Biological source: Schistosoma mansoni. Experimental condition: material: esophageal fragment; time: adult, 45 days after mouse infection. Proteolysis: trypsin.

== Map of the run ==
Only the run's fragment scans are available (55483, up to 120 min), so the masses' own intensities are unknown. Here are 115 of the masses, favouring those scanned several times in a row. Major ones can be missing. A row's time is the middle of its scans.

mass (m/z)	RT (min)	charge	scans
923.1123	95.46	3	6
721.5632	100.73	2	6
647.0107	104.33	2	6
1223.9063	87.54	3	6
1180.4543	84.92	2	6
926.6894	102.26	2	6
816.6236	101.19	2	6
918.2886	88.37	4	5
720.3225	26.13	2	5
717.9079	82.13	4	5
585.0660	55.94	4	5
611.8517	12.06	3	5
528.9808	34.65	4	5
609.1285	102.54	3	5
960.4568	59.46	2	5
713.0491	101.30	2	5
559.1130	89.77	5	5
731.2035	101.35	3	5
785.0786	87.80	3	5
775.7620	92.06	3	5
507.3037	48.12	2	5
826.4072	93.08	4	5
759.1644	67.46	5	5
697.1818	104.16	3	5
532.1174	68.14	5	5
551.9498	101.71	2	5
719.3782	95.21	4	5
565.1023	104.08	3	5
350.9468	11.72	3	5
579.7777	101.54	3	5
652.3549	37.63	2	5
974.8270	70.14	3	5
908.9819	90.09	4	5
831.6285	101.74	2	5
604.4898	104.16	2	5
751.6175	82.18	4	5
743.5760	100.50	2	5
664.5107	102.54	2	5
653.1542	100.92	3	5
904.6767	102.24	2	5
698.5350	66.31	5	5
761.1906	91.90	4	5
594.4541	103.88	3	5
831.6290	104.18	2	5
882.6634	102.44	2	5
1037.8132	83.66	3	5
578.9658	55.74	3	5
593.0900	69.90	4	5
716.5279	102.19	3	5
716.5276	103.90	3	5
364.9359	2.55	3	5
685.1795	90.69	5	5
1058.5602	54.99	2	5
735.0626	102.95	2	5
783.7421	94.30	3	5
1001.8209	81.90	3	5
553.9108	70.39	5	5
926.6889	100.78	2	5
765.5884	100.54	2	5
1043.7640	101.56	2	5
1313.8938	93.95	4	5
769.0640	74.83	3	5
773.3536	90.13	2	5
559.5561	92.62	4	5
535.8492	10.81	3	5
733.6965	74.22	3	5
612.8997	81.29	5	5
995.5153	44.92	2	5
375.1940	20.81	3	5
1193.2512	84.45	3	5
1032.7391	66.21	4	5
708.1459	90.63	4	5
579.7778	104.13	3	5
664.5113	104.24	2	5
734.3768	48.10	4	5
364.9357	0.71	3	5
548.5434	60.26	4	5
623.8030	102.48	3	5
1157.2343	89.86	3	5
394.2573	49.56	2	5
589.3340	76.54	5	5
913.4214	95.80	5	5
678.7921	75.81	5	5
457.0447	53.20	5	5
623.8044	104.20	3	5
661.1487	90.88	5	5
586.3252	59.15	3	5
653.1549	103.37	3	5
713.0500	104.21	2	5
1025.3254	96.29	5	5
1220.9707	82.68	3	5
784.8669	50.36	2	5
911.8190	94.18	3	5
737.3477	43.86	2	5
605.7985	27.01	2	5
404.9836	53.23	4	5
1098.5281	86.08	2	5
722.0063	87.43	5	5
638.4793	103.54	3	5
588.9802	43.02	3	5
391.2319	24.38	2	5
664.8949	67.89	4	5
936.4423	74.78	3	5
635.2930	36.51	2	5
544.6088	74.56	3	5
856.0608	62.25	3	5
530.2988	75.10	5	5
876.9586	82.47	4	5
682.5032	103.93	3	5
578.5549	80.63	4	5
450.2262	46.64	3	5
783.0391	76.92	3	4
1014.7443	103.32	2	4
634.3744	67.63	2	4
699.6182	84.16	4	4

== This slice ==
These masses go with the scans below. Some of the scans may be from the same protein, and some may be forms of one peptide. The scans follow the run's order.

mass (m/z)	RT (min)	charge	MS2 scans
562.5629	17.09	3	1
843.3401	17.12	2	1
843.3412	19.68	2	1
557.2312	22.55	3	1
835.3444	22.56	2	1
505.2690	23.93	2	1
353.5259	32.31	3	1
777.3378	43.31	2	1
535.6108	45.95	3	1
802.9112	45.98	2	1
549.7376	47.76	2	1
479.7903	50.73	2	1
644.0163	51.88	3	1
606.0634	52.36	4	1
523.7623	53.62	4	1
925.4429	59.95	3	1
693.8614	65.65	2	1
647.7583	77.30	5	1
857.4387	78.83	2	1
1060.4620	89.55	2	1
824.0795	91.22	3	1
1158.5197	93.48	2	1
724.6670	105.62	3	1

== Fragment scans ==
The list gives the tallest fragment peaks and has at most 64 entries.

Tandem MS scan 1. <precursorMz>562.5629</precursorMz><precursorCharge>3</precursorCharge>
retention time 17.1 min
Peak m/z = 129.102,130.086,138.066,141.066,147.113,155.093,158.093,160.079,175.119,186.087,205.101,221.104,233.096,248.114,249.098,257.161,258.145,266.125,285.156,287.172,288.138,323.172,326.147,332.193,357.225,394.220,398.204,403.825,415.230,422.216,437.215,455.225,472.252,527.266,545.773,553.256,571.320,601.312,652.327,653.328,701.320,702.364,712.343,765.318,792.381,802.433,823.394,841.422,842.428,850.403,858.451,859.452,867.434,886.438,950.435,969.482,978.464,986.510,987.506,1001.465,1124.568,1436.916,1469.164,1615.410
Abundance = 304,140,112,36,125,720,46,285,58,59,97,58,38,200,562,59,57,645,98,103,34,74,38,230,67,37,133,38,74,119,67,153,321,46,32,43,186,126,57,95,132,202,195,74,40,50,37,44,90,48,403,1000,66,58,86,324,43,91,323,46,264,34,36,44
Possible identities:
#1 MTGDSEDGKNDDVM(+15.99)R [fairly confident]
From: Dyp-type peroxidase (A0A5K4F5W5)
Fragment ions: 158.09 y1-NH3 | 175.12 y1 | 205.10 a2 | 233.10 b2 | 326.15 y5++ | 357.23 y3-CH4SO | 472.25 y4-CH4SO | 701.32 y6-CH4SO | 765.32 y6 | 886.44 y8-CH4SO | 950.44 y8 | 1001.47 y9-CH4SO

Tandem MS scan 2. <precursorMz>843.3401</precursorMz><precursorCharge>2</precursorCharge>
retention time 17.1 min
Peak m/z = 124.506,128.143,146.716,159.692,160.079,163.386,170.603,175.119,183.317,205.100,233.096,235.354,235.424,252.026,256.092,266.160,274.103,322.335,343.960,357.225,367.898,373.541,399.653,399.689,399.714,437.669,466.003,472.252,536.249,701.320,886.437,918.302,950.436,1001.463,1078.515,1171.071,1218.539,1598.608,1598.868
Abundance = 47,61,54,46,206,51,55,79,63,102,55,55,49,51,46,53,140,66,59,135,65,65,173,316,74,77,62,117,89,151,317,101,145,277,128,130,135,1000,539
The same neutral mass as scan 1, in a different charge state and at about the same time. Recurring here: that scan's b2, y1 and y8.
Possible identities:
#1 MTGDSEDGKNDDVM(+15.99)R [fairly confident]
From: Dyp-type peroxidase (A0A5K4F5W5)
Fragment ions: 175.12 y1 | 205.10 a2 | 233.10 b2 | 357.23 y3-CH4SO | 472.25 y4-CH4SO | 536.25 y4 | 701.32 y6-CH4SO | 886.44 y8-CH4SO | 950.44 y8 | 1001.46 y9-CH4SO

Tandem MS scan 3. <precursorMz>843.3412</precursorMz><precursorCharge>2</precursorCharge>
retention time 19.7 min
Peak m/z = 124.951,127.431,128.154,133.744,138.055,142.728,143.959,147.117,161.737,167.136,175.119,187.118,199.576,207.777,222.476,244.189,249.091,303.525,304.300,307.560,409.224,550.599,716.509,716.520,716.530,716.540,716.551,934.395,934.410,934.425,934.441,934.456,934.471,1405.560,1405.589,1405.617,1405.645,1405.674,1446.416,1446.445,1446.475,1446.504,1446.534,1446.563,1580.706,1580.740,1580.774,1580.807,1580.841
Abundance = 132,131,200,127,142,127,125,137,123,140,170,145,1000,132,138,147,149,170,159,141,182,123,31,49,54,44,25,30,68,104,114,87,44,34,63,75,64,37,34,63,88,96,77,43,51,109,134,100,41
Possible identities:
#1 M(+15.99)TGDSEDGKNDDVMR [tentative]
From: Dyp-type peroxidase (A0A5K4F5W5), if the peptide is right
Fragment ions: 175.12 y1 | 249.09 b2 | 934.44 y8

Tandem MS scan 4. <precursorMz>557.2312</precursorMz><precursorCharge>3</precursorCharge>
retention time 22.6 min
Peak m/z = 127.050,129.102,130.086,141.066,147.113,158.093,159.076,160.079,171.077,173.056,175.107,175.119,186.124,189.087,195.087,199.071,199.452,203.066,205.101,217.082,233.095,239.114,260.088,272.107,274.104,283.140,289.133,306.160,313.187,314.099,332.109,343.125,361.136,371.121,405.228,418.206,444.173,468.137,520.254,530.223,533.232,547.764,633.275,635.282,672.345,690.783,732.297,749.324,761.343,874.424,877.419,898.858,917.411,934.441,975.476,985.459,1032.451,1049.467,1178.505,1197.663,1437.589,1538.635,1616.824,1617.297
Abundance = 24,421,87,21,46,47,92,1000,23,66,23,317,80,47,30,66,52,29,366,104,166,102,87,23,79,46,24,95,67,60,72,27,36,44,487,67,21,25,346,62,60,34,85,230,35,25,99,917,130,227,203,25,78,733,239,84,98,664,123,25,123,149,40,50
Compared with scan 2, the neutral mass is about 15.99 Da lighter. The peaks in common include scan 2's b2 and y1. Shifted by that mass: that scan's y4 to 520.25, y8 to 934.44.
Possible identities:
#1 MTGDSEDGKNDDVMR [confident]
From: Dyp-type peroxidase (A0A5K4F5W5)
Fragment ions: 141.07 internal TG-H2O | 158.09 y1-NH3 | 159.08 internal TG | 173.06 internal GD | 175.12 y1 | 186.12 internal GK | 189.09 internal SE-CO | 199.07 internal SE-H2O | 203.07 internal DS | 205.10 a2 | 217.08 internal SE | 233.10 b2 | 260.09 internal GDS | 272.11 b3-H2O | 274.10 internal TGD | 289.13 y2-NH3 | 306.16 y2 | 314.10 internal DSE-H2O | 332.11 internal DSE | 361.14 internal TGDS | 405.23 y3 | 444.17 internal NDDV | 520.25 y4 | 633.28 y11++ | 635.28 y5 | 690.78 y12++ | 732.30 y6-NH3 | 749.32 y6 | 877.42 y7 | 917.41 y8-NH3 | 934.44 y8 | 1049.47 y9 | 1178.51 y10 | 1437.59 y13 | 1538.64 y14

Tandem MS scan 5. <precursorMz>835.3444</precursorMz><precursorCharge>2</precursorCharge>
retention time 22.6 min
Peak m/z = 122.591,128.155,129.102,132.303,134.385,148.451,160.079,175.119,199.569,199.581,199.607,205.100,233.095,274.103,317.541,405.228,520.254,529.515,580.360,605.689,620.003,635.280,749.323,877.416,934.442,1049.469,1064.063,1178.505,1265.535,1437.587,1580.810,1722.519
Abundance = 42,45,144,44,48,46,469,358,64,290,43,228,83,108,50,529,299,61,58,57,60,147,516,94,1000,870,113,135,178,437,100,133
Same neutral mass as scan 4, at another charge and at about the same time. Shared peaks include scan 4's y4, y5, y6, y7, y8, y9, y10 and y13.
Possible identities:
#1 MTGDSEDGKNDDVMR [confident]
From: Dyp-type peroxidase (A0A5K4F5W5)
Fragment ions: 175.12 y1 | 205.10 a2 | 233.10 b2 | 274.10 internal TGD | 405.23 y3 | 520.25 y4 | 635.28 y5 | 749.32 y6 | 877.42 y7 | 934.44 y8 | 1049.47 y9 | 1178.51 y10 | 1265.54 y11 | 1437.59 y13

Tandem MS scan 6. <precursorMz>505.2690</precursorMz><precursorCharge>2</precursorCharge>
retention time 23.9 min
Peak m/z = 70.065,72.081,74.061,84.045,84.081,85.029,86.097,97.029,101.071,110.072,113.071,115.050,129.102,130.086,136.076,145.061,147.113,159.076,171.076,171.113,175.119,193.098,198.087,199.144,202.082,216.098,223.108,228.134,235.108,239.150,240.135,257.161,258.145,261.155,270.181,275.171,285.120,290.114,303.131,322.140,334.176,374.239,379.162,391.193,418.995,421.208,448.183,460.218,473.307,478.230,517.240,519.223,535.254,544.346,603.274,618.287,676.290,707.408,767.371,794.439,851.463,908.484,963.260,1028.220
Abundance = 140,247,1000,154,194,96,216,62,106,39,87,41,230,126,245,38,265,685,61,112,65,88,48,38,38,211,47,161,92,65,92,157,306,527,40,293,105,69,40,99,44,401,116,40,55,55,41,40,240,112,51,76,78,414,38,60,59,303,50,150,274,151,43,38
Possible identities:
#1 TGGSYAVVQK [confident]
From: Dyp-type peroxidase (A0A5K4F5W5)
Fragment ions: 72.08 imm V | 74.06 a1 | 84.05 imm Q-NH3 | 84.08 imm K-NH3 | 101.07 imm Q | 115.05 internal GG | 129.10 y1-H2O | 130.09 y1-NH3 | 136.08 imm Y | 145.06 internal GS | 147.11 y1 | 159.08 b2 | 171.11 internal AV | 198.09 b3-H2O | 199.14 internal VV | 202.08 internal GGS | 216.10 b3 | 228.13 internal VQ | 235.11 internal YA | 257.16 y2-H2O | 258.15 y2-NH3 | 270.18 internal AVV | 275.17 y2 | 285.12 b4-H2O | 303.13 b4 | 322.14 internal SYA | 334.18 internal YAV | 374.24 y3 | 379.16 internal GSYA | 421.21 internal SYAV | 448.18 b5-H2O | 473.31 y4 | 519.22 b6-H2O | 544.35 y5 | 618.29 b7-H2O | 707.41 y6 | 794.44 y7 | 851.46 y8 | 908.48 y9

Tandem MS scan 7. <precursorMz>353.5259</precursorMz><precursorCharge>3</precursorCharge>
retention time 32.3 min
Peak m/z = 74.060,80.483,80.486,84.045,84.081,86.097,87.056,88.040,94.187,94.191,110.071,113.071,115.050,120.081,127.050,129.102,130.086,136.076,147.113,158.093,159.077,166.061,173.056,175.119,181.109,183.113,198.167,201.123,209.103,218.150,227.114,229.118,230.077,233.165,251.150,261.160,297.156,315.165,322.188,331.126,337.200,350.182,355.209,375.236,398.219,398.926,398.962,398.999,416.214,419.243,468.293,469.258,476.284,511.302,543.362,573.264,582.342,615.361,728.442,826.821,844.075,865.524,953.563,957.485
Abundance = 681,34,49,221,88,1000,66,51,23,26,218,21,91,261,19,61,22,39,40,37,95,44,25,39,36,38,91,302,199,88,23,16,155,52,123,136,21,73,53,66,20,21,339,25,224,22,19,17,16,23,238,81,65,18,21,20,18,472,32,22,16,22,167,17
Possible identities:
#1 TGGDIFIHAK [confident]
From: Dyp-type peroxidase (A0A5K4F5W5)
Fragment ions: 74.06 y1++ | 84.08 imm K-NH3 | 86.10 imm L/I | 87.06 internal GG-CO | 88.04 imm D | 110.07 imm H | 115.05 internal GG | 120.08 imm F | 129.10 y1-H2O | 130.09 y1-NH3 | 147.11 y1 | 159.08 b2 | 173.06 internal GD | 181.11 internal HA-CO | 201.12 y2-NH3 | 209.10 internal HA | 218.15 y2 | 229.12 internal DI | 230.08 internal GGD | 233.17 internal IF-CO | 251.15 internal IH | 261.16 internal IF | 322.19 internal IHA | 331.13 b4 | 337.20 y3-H2O | 355.21 y3 | 398.22 internal FIH | 468.29 y4 | 469.26 internal FIHA | 511.30 internal IFIH | 573.26 b6-H2O | 615.36 y5 | 728.44 y6

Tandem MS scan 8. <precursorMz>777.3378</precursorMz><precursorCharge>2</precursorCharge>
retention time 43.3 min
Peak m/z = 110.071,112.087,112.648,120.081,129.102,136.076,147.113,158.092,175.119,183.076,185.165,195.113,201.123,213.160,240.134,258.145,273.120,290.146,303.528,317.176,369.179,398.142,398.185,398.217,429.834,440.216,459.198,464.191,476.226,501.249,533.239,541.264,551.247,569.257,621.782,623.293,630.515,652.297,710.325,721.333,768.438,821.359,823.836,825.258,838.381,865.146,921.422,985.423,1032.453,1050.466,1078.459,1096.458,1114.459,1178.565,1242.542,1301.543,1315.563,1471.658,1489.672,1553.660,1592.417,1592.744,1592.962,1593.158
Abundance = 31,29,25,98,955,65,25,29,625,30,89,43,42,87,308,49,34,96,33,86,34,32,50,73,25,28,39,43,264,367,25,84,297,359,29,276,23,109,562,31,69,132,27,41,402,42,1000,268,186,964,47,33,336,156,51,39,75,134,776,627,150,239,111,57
Possible identities:
#1 (-17.03)-QAEKEM(+15.99)QSFWDR [confident]
From: Uncharacterized protein (O17462)
Fragment ions: 112.09 imm R-NH3 | 120.08 imm F | 158.09 y1-NH3 | 175.12 y1 | 183.08 b2 | 273.12 y2-NH3 | 290.15 y2 | 440.22 b4 | 459.20 y3-NH3 | 476.23 y3 | 533.24 internal KEM(+15.99)Q | 541.26 a5 | 551.25 b5-H2O | 569.26 b5 | 621.78 y9++ | 623.29 y4 | 652.30 b6-CH4SO | 710.33 y5 | 821.36 y6-NH3 | 838.38 y6 | 921.42 y7-CH4SO | 985.42 y7 | 1050.47 y8-CH4SO | 1078.46 b9 | 1096.46 y8-H2O | 1114.46 y8 | 1178.57 y9-CH4SO | 1315.56 b11-CH4SO | 1553.66 p

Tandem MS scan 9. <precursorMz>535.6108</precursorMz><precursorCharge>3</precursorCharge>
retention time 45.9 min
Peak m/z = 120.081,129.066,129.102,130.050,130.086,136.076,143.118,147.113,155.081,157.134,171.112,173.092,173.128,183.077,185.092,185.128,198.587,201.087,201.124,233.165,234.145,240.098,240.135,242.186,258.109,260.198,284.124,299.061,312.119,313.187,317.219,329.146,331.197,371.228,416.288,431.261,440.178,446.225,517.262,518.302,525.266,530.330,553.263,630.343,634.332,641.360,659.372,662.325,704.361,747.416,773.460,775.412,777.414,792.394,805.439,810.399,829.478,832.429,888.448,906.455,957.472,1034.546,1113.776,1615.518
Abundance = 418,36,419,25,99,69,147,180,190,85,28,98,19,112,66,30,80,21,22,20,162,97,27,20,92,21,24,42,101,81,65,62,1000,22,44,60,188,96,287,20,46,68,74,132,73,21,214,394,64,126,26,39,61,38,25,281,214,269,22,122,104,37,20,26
Possible identities:
#1 EAEQIKEFLADPSK [confident]
From: 60S acidic ribosomal protein P0 (C4PZS5)
Fragment ions: 120.08 imm F | 129.10 y1-H2O | 130.09 y1-NH3 | 147.11 y1 | 157.13 internal LA-CO | 173.09 a2 | 183.08 b2-H2O | 185.09 internal PS | 185.13 internal LA | 201.09 b2 | 234.15 y2 | 240.10 internal EQ-H2O | 242.19 internal IK | 258.11 internal EQ | 284.12 internal ADP | 312.12 b3-H2O | 313.19 y3-H2O | 329.15 internal AEQ | 331.20 y3 | 371.23 internal IKE | 440.18 b4-H2O | 446.23 y4 | 517.26 y5 | 553.26 b5-H2O | 630.34 y6 | 777.41 y7 | 810.40 b7-H2O | 888.45 y8-H2O | 906.46 y8 | 957.47 b8-H2O | 1034.55 y9
Probably mixed in: RPYTSGLGLENVGIK, 3+, precursor 535.30. Ions: 260.20 y2 | 317.22 y3 | 416.29 y4 | 530.33 y5 | 659.37 y6 | 662.33 b6 | 775.41 b7 | 829.48 y8 | 832.43 b8

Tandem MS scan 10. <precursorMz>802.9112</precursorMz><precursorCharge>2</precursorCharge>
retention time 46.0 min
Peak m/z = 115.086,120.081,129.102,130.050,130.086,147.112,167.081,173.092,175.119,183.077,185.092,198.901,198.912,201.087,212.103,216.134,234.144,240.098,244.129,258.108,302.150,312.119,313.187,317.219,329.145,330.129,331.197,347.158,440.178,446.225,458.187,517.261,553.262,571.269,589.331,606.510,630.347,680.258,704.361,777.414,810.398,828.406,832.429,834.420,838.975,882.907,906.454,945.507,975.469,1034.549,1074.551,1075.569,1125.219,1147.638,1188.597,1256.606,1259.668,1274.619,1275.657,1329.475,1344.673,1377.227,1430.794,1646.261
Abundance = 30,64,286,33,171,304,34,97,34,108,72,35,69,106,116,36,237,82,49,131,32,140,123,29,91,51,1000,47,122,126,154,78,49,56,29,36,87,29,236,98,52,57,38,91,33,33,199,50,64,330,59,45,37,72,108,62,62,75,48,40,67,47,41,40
Same neutral mass as scan 9, at another charge and at about the same time. Shared peaks include scan 9's y2, y3, y4, y5, y6, y7, y8 and y9.
Possible identities:
#1 EAEQIKEFLADPSK [confident]
From: 60S acidic ribosomal protein P0 (C4PZS5)
Fragment ions: 120.08 imm F | 129.10 y1-H2O | 130.09 y1-NH3 | 147.11 y1 | 167.08 internal PS-H2O | 173.09 a2 | 183.08 b2-H2O | 185.09 internal PS | 201.09 b2 | 216.13 y2-H2O | 234.14 y2 | 240.10 internal EQ-H2O | 258.11 internal EQ | 312.12 b3-H2O | 313.19 y3-H2O | 329.15 internal AEQ | 330.13 b3 | 331.20 y3 | 440.18 b4-H2O | 446.23 y4 | 458.19 b4 | 517.26 y5 | 553.26 b5-H2O | 571.27 b5 | 630.35 y6 | 777.41 y7 | 810.40 b7-H2O | 828.41 b7 | 906.45 y8 | 975.47 b8 | 1034.55 y9 | 1147.64 y10 | 1256.61 b11-H2O | 1274.62 b11
Probably mixed in: RPYTSGLGLENVGIK, 2+, precursor 802.44. Ions: 317.22 y3 | 832.43 b8 | 1074.55 b10 | 1188.60 b11

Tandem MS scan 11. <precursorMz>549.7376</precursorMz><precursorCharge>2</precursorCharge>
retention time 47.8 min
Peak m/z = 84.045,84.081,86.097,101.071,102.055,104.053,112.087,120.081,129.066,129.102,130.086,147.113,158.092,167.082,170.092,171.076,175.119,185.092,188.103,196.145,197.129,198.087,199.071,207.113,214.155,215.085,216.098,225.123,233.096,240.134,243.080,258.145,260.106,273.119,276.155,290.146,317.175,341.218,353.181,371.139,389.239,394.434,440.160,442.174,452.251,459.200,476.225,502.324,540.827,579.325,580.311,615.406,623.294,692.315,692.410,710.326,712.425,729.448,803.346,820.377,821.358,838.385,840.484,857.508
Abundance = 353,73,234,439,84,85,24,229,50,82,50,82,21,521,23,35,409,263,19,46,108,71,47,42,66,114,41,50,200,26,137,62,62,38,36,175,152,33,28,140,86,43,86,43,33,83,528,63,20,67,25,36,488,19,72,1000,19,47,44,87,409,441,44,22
Relative to scan 8, the neutral mass is about 455.20 Da lighter. The peaks in common include that scan's y1, y2, y3, y4, y5 and y6.
Possible identities:
#1 EMQSFWDR [confident]
From: Uncharacterized protein (O17462)
Fragment ions: 84.05 imm E-H2O | 101.07 imm Q | 102.06 a1 | 104.05 imm M | 112.09 imm R-NH3 | 120.08 imm F | 158.09 y1-NH3 | 175.12 y1 | 188.10 internal QS-CO | 198.09 internal QS-H2O | 216.10 internal QS | 233.10 a2 | 243.08 b2-H2O | 260.11 internal MQ | 273.12 y2-NH3 | 290.15 y2 | 371.14 b3-H2O | 459.20 y3-NH3 | 476.23 y3 | 623.29 y4 | 692.32 y5-H2O | 710.33 y5 | 820.38 y6-H2O | 821.36 y6-NH3 | 838.39 y6
Probably mixed in: QLQNLLLEK, 2+, precursor 549.83. Ions: 147.11 y1 | 276.16 y2 | 389.24 y3 | 502.32 y4 | 615.41 y5 | 729.45 y6 | 857.51 y7

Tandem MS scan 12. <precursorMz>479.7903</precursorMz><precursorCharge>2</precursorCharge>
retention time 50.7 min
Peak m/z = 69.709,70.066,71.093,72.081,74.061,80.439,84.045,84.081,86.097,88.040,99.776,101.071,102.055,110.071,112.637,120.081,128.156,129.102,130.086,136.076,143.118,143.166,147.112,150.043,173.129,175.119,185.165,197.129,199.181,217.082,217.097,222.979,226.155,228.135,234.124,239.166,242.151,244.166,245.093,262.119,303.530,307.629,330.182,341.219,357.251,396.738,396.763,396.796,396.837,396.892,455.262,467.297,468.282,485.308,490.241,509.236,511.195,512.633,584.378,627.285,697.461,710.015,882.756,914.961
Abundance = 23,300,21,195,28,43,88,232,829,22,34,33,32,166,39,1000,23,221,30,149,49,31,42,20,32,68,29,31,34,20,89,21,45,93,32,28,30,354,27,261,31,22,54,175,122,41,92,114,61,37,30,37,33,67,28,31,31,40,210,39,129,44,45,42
Possible identities:
#1 FNIVQLPK [confident]
From: Polypyrimidine tract binding protein, putative (A0A3Q0KMW9)
Fragment ions: 70.07 imm P | 72.08 imm V | 84.05 imm Q-NH3 | 84.08 imm K-NH3 | 86.10 imm L/I | 101.07 imm Q | 120.08 imm F | 129.10 y1-H2O | 130.09 y1-NH3 | 147.11 y1 | 226.16 y2-H2O | 228.14 internal NI | 234.12 a2 | 242.15 internal QL | 244.17 y2 | 245.09 b2-NH3 | 262.12 b2 | 341.22 internal IVQ | 357.25 y3 | 455.26 internal NIVQ | 467.30 y4-H2O | 468.28 y4-NH3 | 485.31 y4 | 584.38 y5 | 697.46 y6

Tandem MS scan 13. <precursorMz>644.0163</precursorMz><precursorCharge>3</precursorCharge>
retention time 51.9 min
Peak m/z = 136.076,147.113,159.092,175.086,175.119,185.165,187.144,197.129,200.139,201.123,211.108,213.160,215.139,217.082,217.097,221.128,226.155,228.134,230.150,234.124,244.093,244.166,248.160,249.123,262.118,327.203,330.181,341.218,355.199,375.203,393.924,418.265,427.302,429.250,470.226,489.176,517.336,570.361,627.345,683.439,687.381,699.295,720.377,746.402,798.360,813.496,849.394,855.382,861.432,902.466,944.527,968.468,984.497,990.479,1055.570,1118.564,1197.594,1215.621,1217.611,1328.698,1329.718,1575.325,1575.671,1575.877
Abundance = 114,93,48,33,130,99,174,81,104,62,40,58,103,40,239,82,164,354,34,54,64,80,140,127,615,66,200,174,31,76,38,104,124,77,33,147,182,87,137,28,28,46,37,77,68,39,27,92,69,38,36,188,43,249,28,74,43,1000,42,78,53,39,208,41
Relative to scan 12, the neutral mass is about 971.46 Da heavier. Shared peaks include that scan's b2 and y1. Moved by the same mass: scan 12's y2 to 1215.62 (y11 here), y3 to 1328.70 (y12 here).
Possible identities:
#1 FNIVQLPKEDNDVGLTK [confident]
From: Polypyrimidine tract binding protein, putative (A0A3Q0KMW9)
Fragment ions: 147.11 y1 | 185.17 internal IV-CO | 187.14 internal LT-CO | 197.13 internal LT-H2O | 200.14 internal NI-CO | 201.12 y4-NH3++ | 213.16 internal IV | 215.14 internal LT | 226.16 internal PK | 228.13 internal NI | 230.15 y2-H2O | 234.12 a2 | 248.16 y2 | 262.12 b2 | 327.20 internal NIV | 341.22 internal IVQ | 355.20 internal PKE | 375.20 b3 | 418.27 y4 | 470.23 internal PKED | 517.34 y5 | 699.30 internal PKEDND | 720.38 y13-NH3++ | 746.40 y7 | 861.43 y8 | 990.48 y9 | 1118.56 y10 | 1197.59 y11-H2O | 1215.62 y11 | 1328.70 y12

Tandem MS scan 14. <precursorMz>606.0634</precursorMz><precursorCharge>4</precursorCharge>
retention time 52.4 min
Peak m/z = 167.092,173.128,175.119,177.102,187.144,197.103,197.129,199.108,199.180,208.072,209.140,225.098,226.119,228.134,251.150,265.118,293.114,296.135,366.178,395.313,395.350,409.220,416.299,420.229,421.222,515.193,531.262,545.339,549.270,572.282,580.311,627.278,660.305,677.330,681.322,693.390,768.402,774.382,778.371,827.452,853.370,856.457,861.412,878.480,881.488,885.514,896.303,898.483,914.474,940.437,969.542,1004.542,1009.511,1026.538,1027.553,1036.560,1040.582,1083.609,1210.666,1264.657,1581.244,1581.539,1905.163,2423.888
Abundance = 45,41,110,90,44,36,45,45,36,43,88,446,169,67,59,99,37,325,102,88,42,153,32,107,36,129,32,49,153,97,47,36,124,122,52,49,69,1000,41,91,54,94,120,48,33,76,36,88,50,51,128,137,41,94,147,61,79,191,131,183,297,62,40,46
Possible identities:
#1 SHALYLTIHLDPQASPQEC(+57.02)LK [confident]
From: Dyp-type peroxidase (A0A5K4F5W5)
Fragment ions: 197.10 a2 | 225.10 b2 | 226.12 internal PQ | 251.15 internal IH | 296.14 b3 | 366.18 internal HLD | 409.22 b4 | 420.23 y3 | 515.19 internal PQEC(+57.02) | 531.26 y4-H2O | 549.27 y4 | 572.28 b5 | 660.31 y5-NH3 | 677.33 y5 | 768.40 b7-H2O | 774.38 y6 | 861.41 y7 | 881.49 b8-H2O | 1036.56 b9

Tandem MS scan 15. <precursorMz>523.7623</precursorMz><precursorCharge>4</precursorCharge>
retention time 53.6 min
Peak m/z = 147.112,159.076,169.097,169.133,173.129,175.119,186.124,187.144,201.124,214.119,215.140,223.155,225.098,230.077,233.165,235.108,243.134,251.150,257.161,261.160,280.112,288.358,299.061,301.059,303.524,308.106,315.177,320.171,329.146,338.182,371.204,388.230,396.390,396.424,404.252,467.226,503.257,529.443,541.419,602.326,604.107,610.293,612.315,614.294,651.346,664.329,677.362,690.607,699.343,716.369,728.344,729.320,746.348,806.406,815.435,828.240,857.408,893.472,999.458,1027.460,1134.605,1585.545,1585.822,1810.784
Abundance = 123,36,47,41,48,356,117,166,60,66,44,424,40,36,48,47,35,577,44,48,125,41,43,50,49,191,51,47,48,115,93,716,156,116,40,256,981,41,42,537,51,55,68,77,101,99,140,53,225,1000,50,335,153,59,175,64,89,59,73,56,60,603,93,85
Possible identities:
#1 HLSEFDKC(+57.02)FIVNVDNVR [confident]
From: 60S acidic ribosomal protein P0 (C4PZS5)
Fragment ions: 173.13 internal LS-CO | 175.12 y1 | 186.12 internal VN-CO | 201.12 internal LS | 214.12 internal VN | 223.16 a2 | 230.08 internal DN | 233.17 internal FI-CO | 251.15 b2 | 257.16 y2-NH3 | 261.16 internal FI | 280.11 internal C(+57.02)F-CO | 308.11 internal C(+57.02)F | 320.17 b3-H2O | 329.15 internal NVD | 338.18 b3 | 371.20 y3-NH3 | 388.23 y3 | 467.23 b4 | 503.26 y4 | 602.33 y5 | 614.29 b5 | 699.34 y6-NH3 | 716.37 y6 | 729.32 b6 | 815.44 y7 | 857.41 b7

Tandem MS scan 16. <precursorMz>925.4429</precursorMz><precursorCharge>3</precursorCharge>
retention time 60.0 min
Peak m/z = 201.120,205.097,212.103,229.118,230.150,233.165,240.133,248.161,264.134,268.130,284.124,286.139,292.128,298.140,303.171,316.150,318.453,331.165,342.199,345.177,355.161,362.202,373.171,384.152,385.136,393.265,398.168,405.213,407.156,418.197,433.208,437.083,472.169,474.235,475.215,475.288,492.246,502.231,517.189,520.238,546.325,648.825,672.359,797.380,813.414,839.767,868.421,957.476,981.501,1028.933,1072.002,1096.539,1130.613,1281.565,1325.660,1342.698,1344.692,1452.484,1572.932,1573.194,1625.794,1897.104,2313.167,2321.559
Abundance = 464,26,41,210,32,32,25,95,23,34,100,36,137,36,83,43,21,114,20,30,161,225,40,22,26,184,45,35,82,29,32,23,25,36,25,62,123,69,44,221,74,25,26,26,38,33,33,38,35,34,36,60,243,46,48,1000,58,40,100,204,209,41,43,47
Possible identities:
#1 DLSGFIDGTENPADPDERAEVAINTK [fairly confident]
From: Dyp-type peroxidase (A0A5K4F5W5)
Fragment ions: 205.10 internal GF | 212.10 internal NP | 229.12 b2 | 230.15 y2-H2O | 248.16 y2 | 284.12 internal PAD | 286.14 internal IDG | 292.13 internal SGF | 298.14 b3-H2O | 316.15 b3 | 345.18 y3-NH3 | 355.16 b4-H2O | 362.20 y3 | 373.17 b4 | 398.17 internal NPAD | 405.21 internal LSGF | 433.21 internal GFID | 475.29 y4 | 492.25 a5 | 502.23 b5-H2O | 520.24 b5 | 546.33 y5 | 813.41 y15++ | 1130.61 y10 | 1325.66 y12-NH3 | 1342.70 y12

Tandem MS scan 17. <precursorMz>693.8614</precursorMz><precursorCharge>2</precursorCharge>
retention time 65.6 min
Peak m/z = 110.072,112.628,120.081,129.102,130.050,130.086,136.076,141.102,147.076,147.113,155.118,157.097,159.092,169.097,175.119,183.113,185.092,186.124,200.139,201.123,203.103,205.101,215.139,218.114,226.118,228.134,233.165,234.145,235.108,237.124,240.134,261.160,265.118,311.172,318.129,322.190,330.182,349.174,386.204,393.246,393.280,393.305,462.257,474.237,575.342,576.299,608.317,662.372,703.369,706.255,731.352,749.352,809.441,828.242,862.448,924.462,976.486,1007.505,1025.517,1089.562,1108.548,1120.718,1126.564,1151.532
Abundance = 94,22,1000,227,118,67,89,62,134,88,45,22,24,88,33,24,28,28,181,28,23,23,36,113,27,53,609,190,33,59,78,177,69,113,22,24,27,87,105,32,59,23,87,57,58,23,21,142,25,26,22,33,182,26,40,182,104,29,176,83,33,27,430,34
Possible identities:
#1 FLTTDFSLLDSK [confident]
From: Nardilysin (M16 family) (A0A3Q0KGP4)
Fragment ions: 120.08 imm F | 129.10 y1-H2O | 130.09 y1-NH3 | 147.11 y1 | 183.11 internal SL-H2O | 185.09 internal TT-H2O | 201.12 internal SL | 203.10 internal TT | 215.14 internal LT | 233.17 a2 | 234.15 y2 | 235.11 internal FS | 261.16 b2 | 318.13 internal TTD | 349.17 y3 | 462.26 y4 | 575.34 y5 | 662.37 y6 | 809.44 y7 | 924.46 y8 | 1007.51 y9-H2O | 1025.52 y9 | 1108.55 y10-H2O | 1126.56 y10

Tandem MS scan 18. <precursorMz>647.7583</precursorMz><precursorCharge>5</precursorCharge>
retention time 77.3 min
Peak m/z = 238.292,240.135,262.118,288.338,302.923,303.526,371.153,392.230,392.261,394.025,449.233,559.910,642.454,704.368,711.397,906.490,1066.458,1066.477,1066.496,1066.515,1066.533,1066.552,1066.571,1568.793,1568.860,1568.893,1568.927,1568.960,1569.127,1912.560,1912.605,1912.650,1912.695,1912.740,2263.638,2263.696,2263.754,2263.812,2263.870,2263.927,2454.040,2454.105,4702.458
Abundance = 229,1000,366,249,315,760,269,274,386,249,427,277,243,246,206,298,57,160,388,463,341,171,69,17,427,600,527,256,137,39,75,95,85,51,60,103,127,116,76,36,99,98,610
Possible identities: unknown

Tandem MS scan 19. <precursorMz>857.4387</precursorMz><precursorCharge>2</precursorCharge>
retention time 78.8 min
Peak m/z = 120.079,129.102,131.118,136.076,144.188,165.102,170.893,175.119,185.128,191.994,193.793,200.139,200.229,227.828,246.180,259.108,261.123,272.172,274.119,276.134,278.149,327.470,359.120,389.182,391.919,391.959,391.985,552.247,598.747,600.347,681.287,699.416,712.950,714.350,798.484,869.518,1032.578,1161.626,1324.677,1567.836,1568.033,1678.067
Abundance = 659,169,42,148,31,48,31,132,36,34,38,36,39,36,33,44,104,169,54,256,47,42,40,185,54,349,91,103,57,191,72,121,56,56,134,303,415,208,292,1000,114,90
Possible identities: unidentified

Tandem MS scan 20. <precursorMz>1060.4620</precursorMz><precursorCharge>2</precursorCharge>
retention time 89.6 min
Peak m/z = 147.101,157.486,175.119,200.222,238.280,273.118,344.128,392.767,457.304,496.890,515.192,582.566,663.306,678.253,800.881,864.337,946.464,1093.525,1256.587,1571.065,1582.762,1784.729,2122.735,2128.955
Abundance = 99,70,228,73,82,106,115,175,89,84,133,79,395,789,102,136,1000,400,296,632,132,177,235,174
Possible identities:
#1 C(+39.99)VTGNYWYFPSVPEFDR [leaning]
From: Dyp-type peroxidase (A0A5K4F5W5), if the peptide is right
Fragment ions: 175.12 y1 | 273.12 y2-NH3 | 344.13 b3 | 515.19 b5 | 663.31 y5 | 678.25 b6 | 864.34 b7 | 946.46 y8 | 1093.53 y9 | 1256.59 y10

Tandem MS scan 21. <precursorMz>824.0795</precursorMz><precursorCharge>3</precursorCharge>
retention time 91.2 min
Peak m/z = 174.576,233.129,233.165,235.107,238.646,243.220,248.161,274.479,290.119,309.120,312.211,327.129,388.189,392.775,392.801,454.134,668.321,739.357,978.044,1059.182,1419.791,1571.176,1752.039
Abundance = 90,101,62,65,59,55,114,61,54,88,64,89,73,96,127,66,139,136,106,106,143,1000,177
Possible identities:
#1 (-17.03)-QSQPYGTLSGDAGLLFIAYAADTK [tentative]
From: Dyp-type peroxidase (A0A5K4F5W5), if the peptide is right
Fragment ions: 248.16 y2 | 309.12 b3-H2O | 327.13 b3 | 668.32 y6 | 739.36 y7

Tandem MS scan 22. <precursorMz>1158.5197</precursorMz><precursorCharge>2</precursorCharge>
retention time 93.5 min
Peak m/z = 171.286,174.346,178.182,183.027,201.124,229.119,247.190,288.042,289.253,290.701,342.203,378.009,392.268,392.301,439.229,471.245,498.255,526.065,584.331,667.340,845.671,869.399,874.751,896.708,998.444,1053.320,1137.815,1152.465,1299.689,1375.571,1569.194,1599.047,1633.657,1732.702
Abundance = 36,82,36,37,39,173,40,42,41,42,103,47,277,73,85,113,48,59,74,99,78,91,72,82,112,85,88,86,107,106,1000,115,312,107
Possible identities:
#1 DLLELVEEDFDESDLDYTR [confident]
From: Putative calbindin-32 (G4VK91)
Fragment ions: 201.12 a2 | 229.12 b2 | 342.20 b3 | 439.23 y3 | 471.25 b4 | 584.33 b5 | 667.34 y5 | 869.40 y7 | 998.44 y8 | 1375.57 y11 | 1633.66 y13 | 1732.70 y14

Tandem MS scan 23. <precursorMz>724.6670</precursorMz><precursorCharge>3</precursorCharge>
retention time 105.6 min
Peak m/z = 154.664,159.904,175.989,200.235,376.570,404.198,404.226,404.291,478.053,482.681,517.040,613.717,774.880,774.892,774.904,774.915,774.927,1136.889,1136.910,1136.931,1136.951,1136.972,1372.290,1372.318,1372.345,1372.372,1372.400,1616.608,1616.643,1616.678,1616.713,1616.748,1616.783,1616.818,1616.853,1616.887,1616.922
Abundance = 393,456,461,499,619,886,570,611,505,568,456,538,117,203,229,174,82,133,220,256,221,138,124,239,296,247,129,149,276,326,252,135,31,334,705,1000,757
Possible identities: not identified

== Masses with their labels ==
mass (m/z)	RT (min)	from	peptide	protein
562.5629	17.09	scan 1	MTGDSEDGKNDDVM(+15.99)R	Dyp-type peroxidase (A0A5K4F5W5)
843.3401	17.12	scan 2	MTGDSEDGKNDDVM(+15.99)R	Dyp-type peroxidase (A0A5K4F5W5)
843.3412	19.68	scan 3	M(+15.99)TGDSEDGKNDDVMR (uncertain)	Dyp-type peroxidase (A0A5K4F5W5), if the peptide is right
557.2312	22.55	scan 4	MTGDSEDGKNDDVMR	Dyp-type peroxidase (A0A5K4F5W5)
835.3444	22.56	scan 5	MTGDSEDGKNDDVMR	Dyp-type peroxidase (A0A5K4F5W5)
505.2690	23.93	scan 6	TGGSYAVVQK	Dyp-type peroxidase (A0A5K4F5W5)
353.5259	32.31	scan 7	TGGDIFIHAK	Dyp-type peroxidase (A0A5K4F5W5)
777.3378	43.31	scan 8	(-17.03)-QAEKEM(+15.99)QSFWDR	Uncharacterized protein (O17462)
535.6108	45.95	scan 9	EAEQIKEFLADPSK	60S acidic ribosomal protein P0 (C4PZS5)
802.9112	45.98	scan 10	EAEQIKEFLADPSK	60S acidic ribosomal protein P0 (C4PZS5)
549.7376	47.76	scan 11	EMQSFWDR	Uncharacterized protein (O17462)
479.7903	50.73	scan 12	FNIVQLPK	Polypyrimidine tract binding protein, putative (A0A3Q0KMW9)
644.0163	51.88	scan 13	FNIVQLPKEDNDVGLTK	Polypyrimidine tract binding protein, putative (A0A3Q0KMW9)
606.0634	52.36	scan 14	SHALYLTIHLDPQASPQEC(+57.02)LK	Dyp-type peroxidase (A0A5K4F5W5)
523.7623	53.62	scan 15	HLSEFDKC(+57.02)FIVNVDNVR	60S acidic ribosomal protein P0 (C4PZS5)
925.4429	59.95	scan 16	DLSGFIDGTENPADPDERAEVAINTK	Dyp-type peroxidase (A0A5K4F5W5)
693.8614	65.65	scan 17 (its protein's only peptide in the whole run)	FLTTDFSLLDSK	Nardilysin (M16 family) (A0A3Q0KGP4) (rests on one peptide)
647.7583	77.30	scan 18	unlabelled	-
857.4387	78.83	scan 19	unlabelled	-
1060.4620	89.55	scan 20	C(+39.99)VTGNYWYFPSVPEFDR (uncertain)	Dyp-type peroxidase (A0A5K4F5W5), if the peptide is right
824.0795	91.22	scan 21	(-17.03)-QSQPYGTLSGDAGLLFIAYAADTK (uncertain)	Dyp-type peroxidase (A0A5K4F5W5), if the peptide is right
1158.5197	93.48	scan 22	DLLELVEEDFDESDLDYTR	Putative calbindin-32 (G4VK91)
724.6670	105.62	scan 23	unlabelled	-

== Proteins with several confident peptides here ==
- Scans 1, 2, 4, 5, 6, 7, 14 and 16: 5 peptides of Dyp-type peroxidase (A0A5K4F5W5). These scans cover residues 69-89, 154-163, 202-237 and 328-342 of its 374 residues. Scans 3, 20 and 21 may belong here too.
- Scans 8 and 11: 2 peptides of Uncharacterized protein (O17462). These scans cover residues 60-71 of its 198 residues.
- Scans 9, 10 and 15: 2 peptides of 60S acidic ribosomal protein P0 (C4PZS5). These scans cover residues 20-36 and 261-274 of its 318 residues.
- Scans 12 and 13: 2 peptides of Polypyrimidine tract binding protein, putative (A0A3Q0KMW9). These scans cover residues 484-500 of its 603 residues.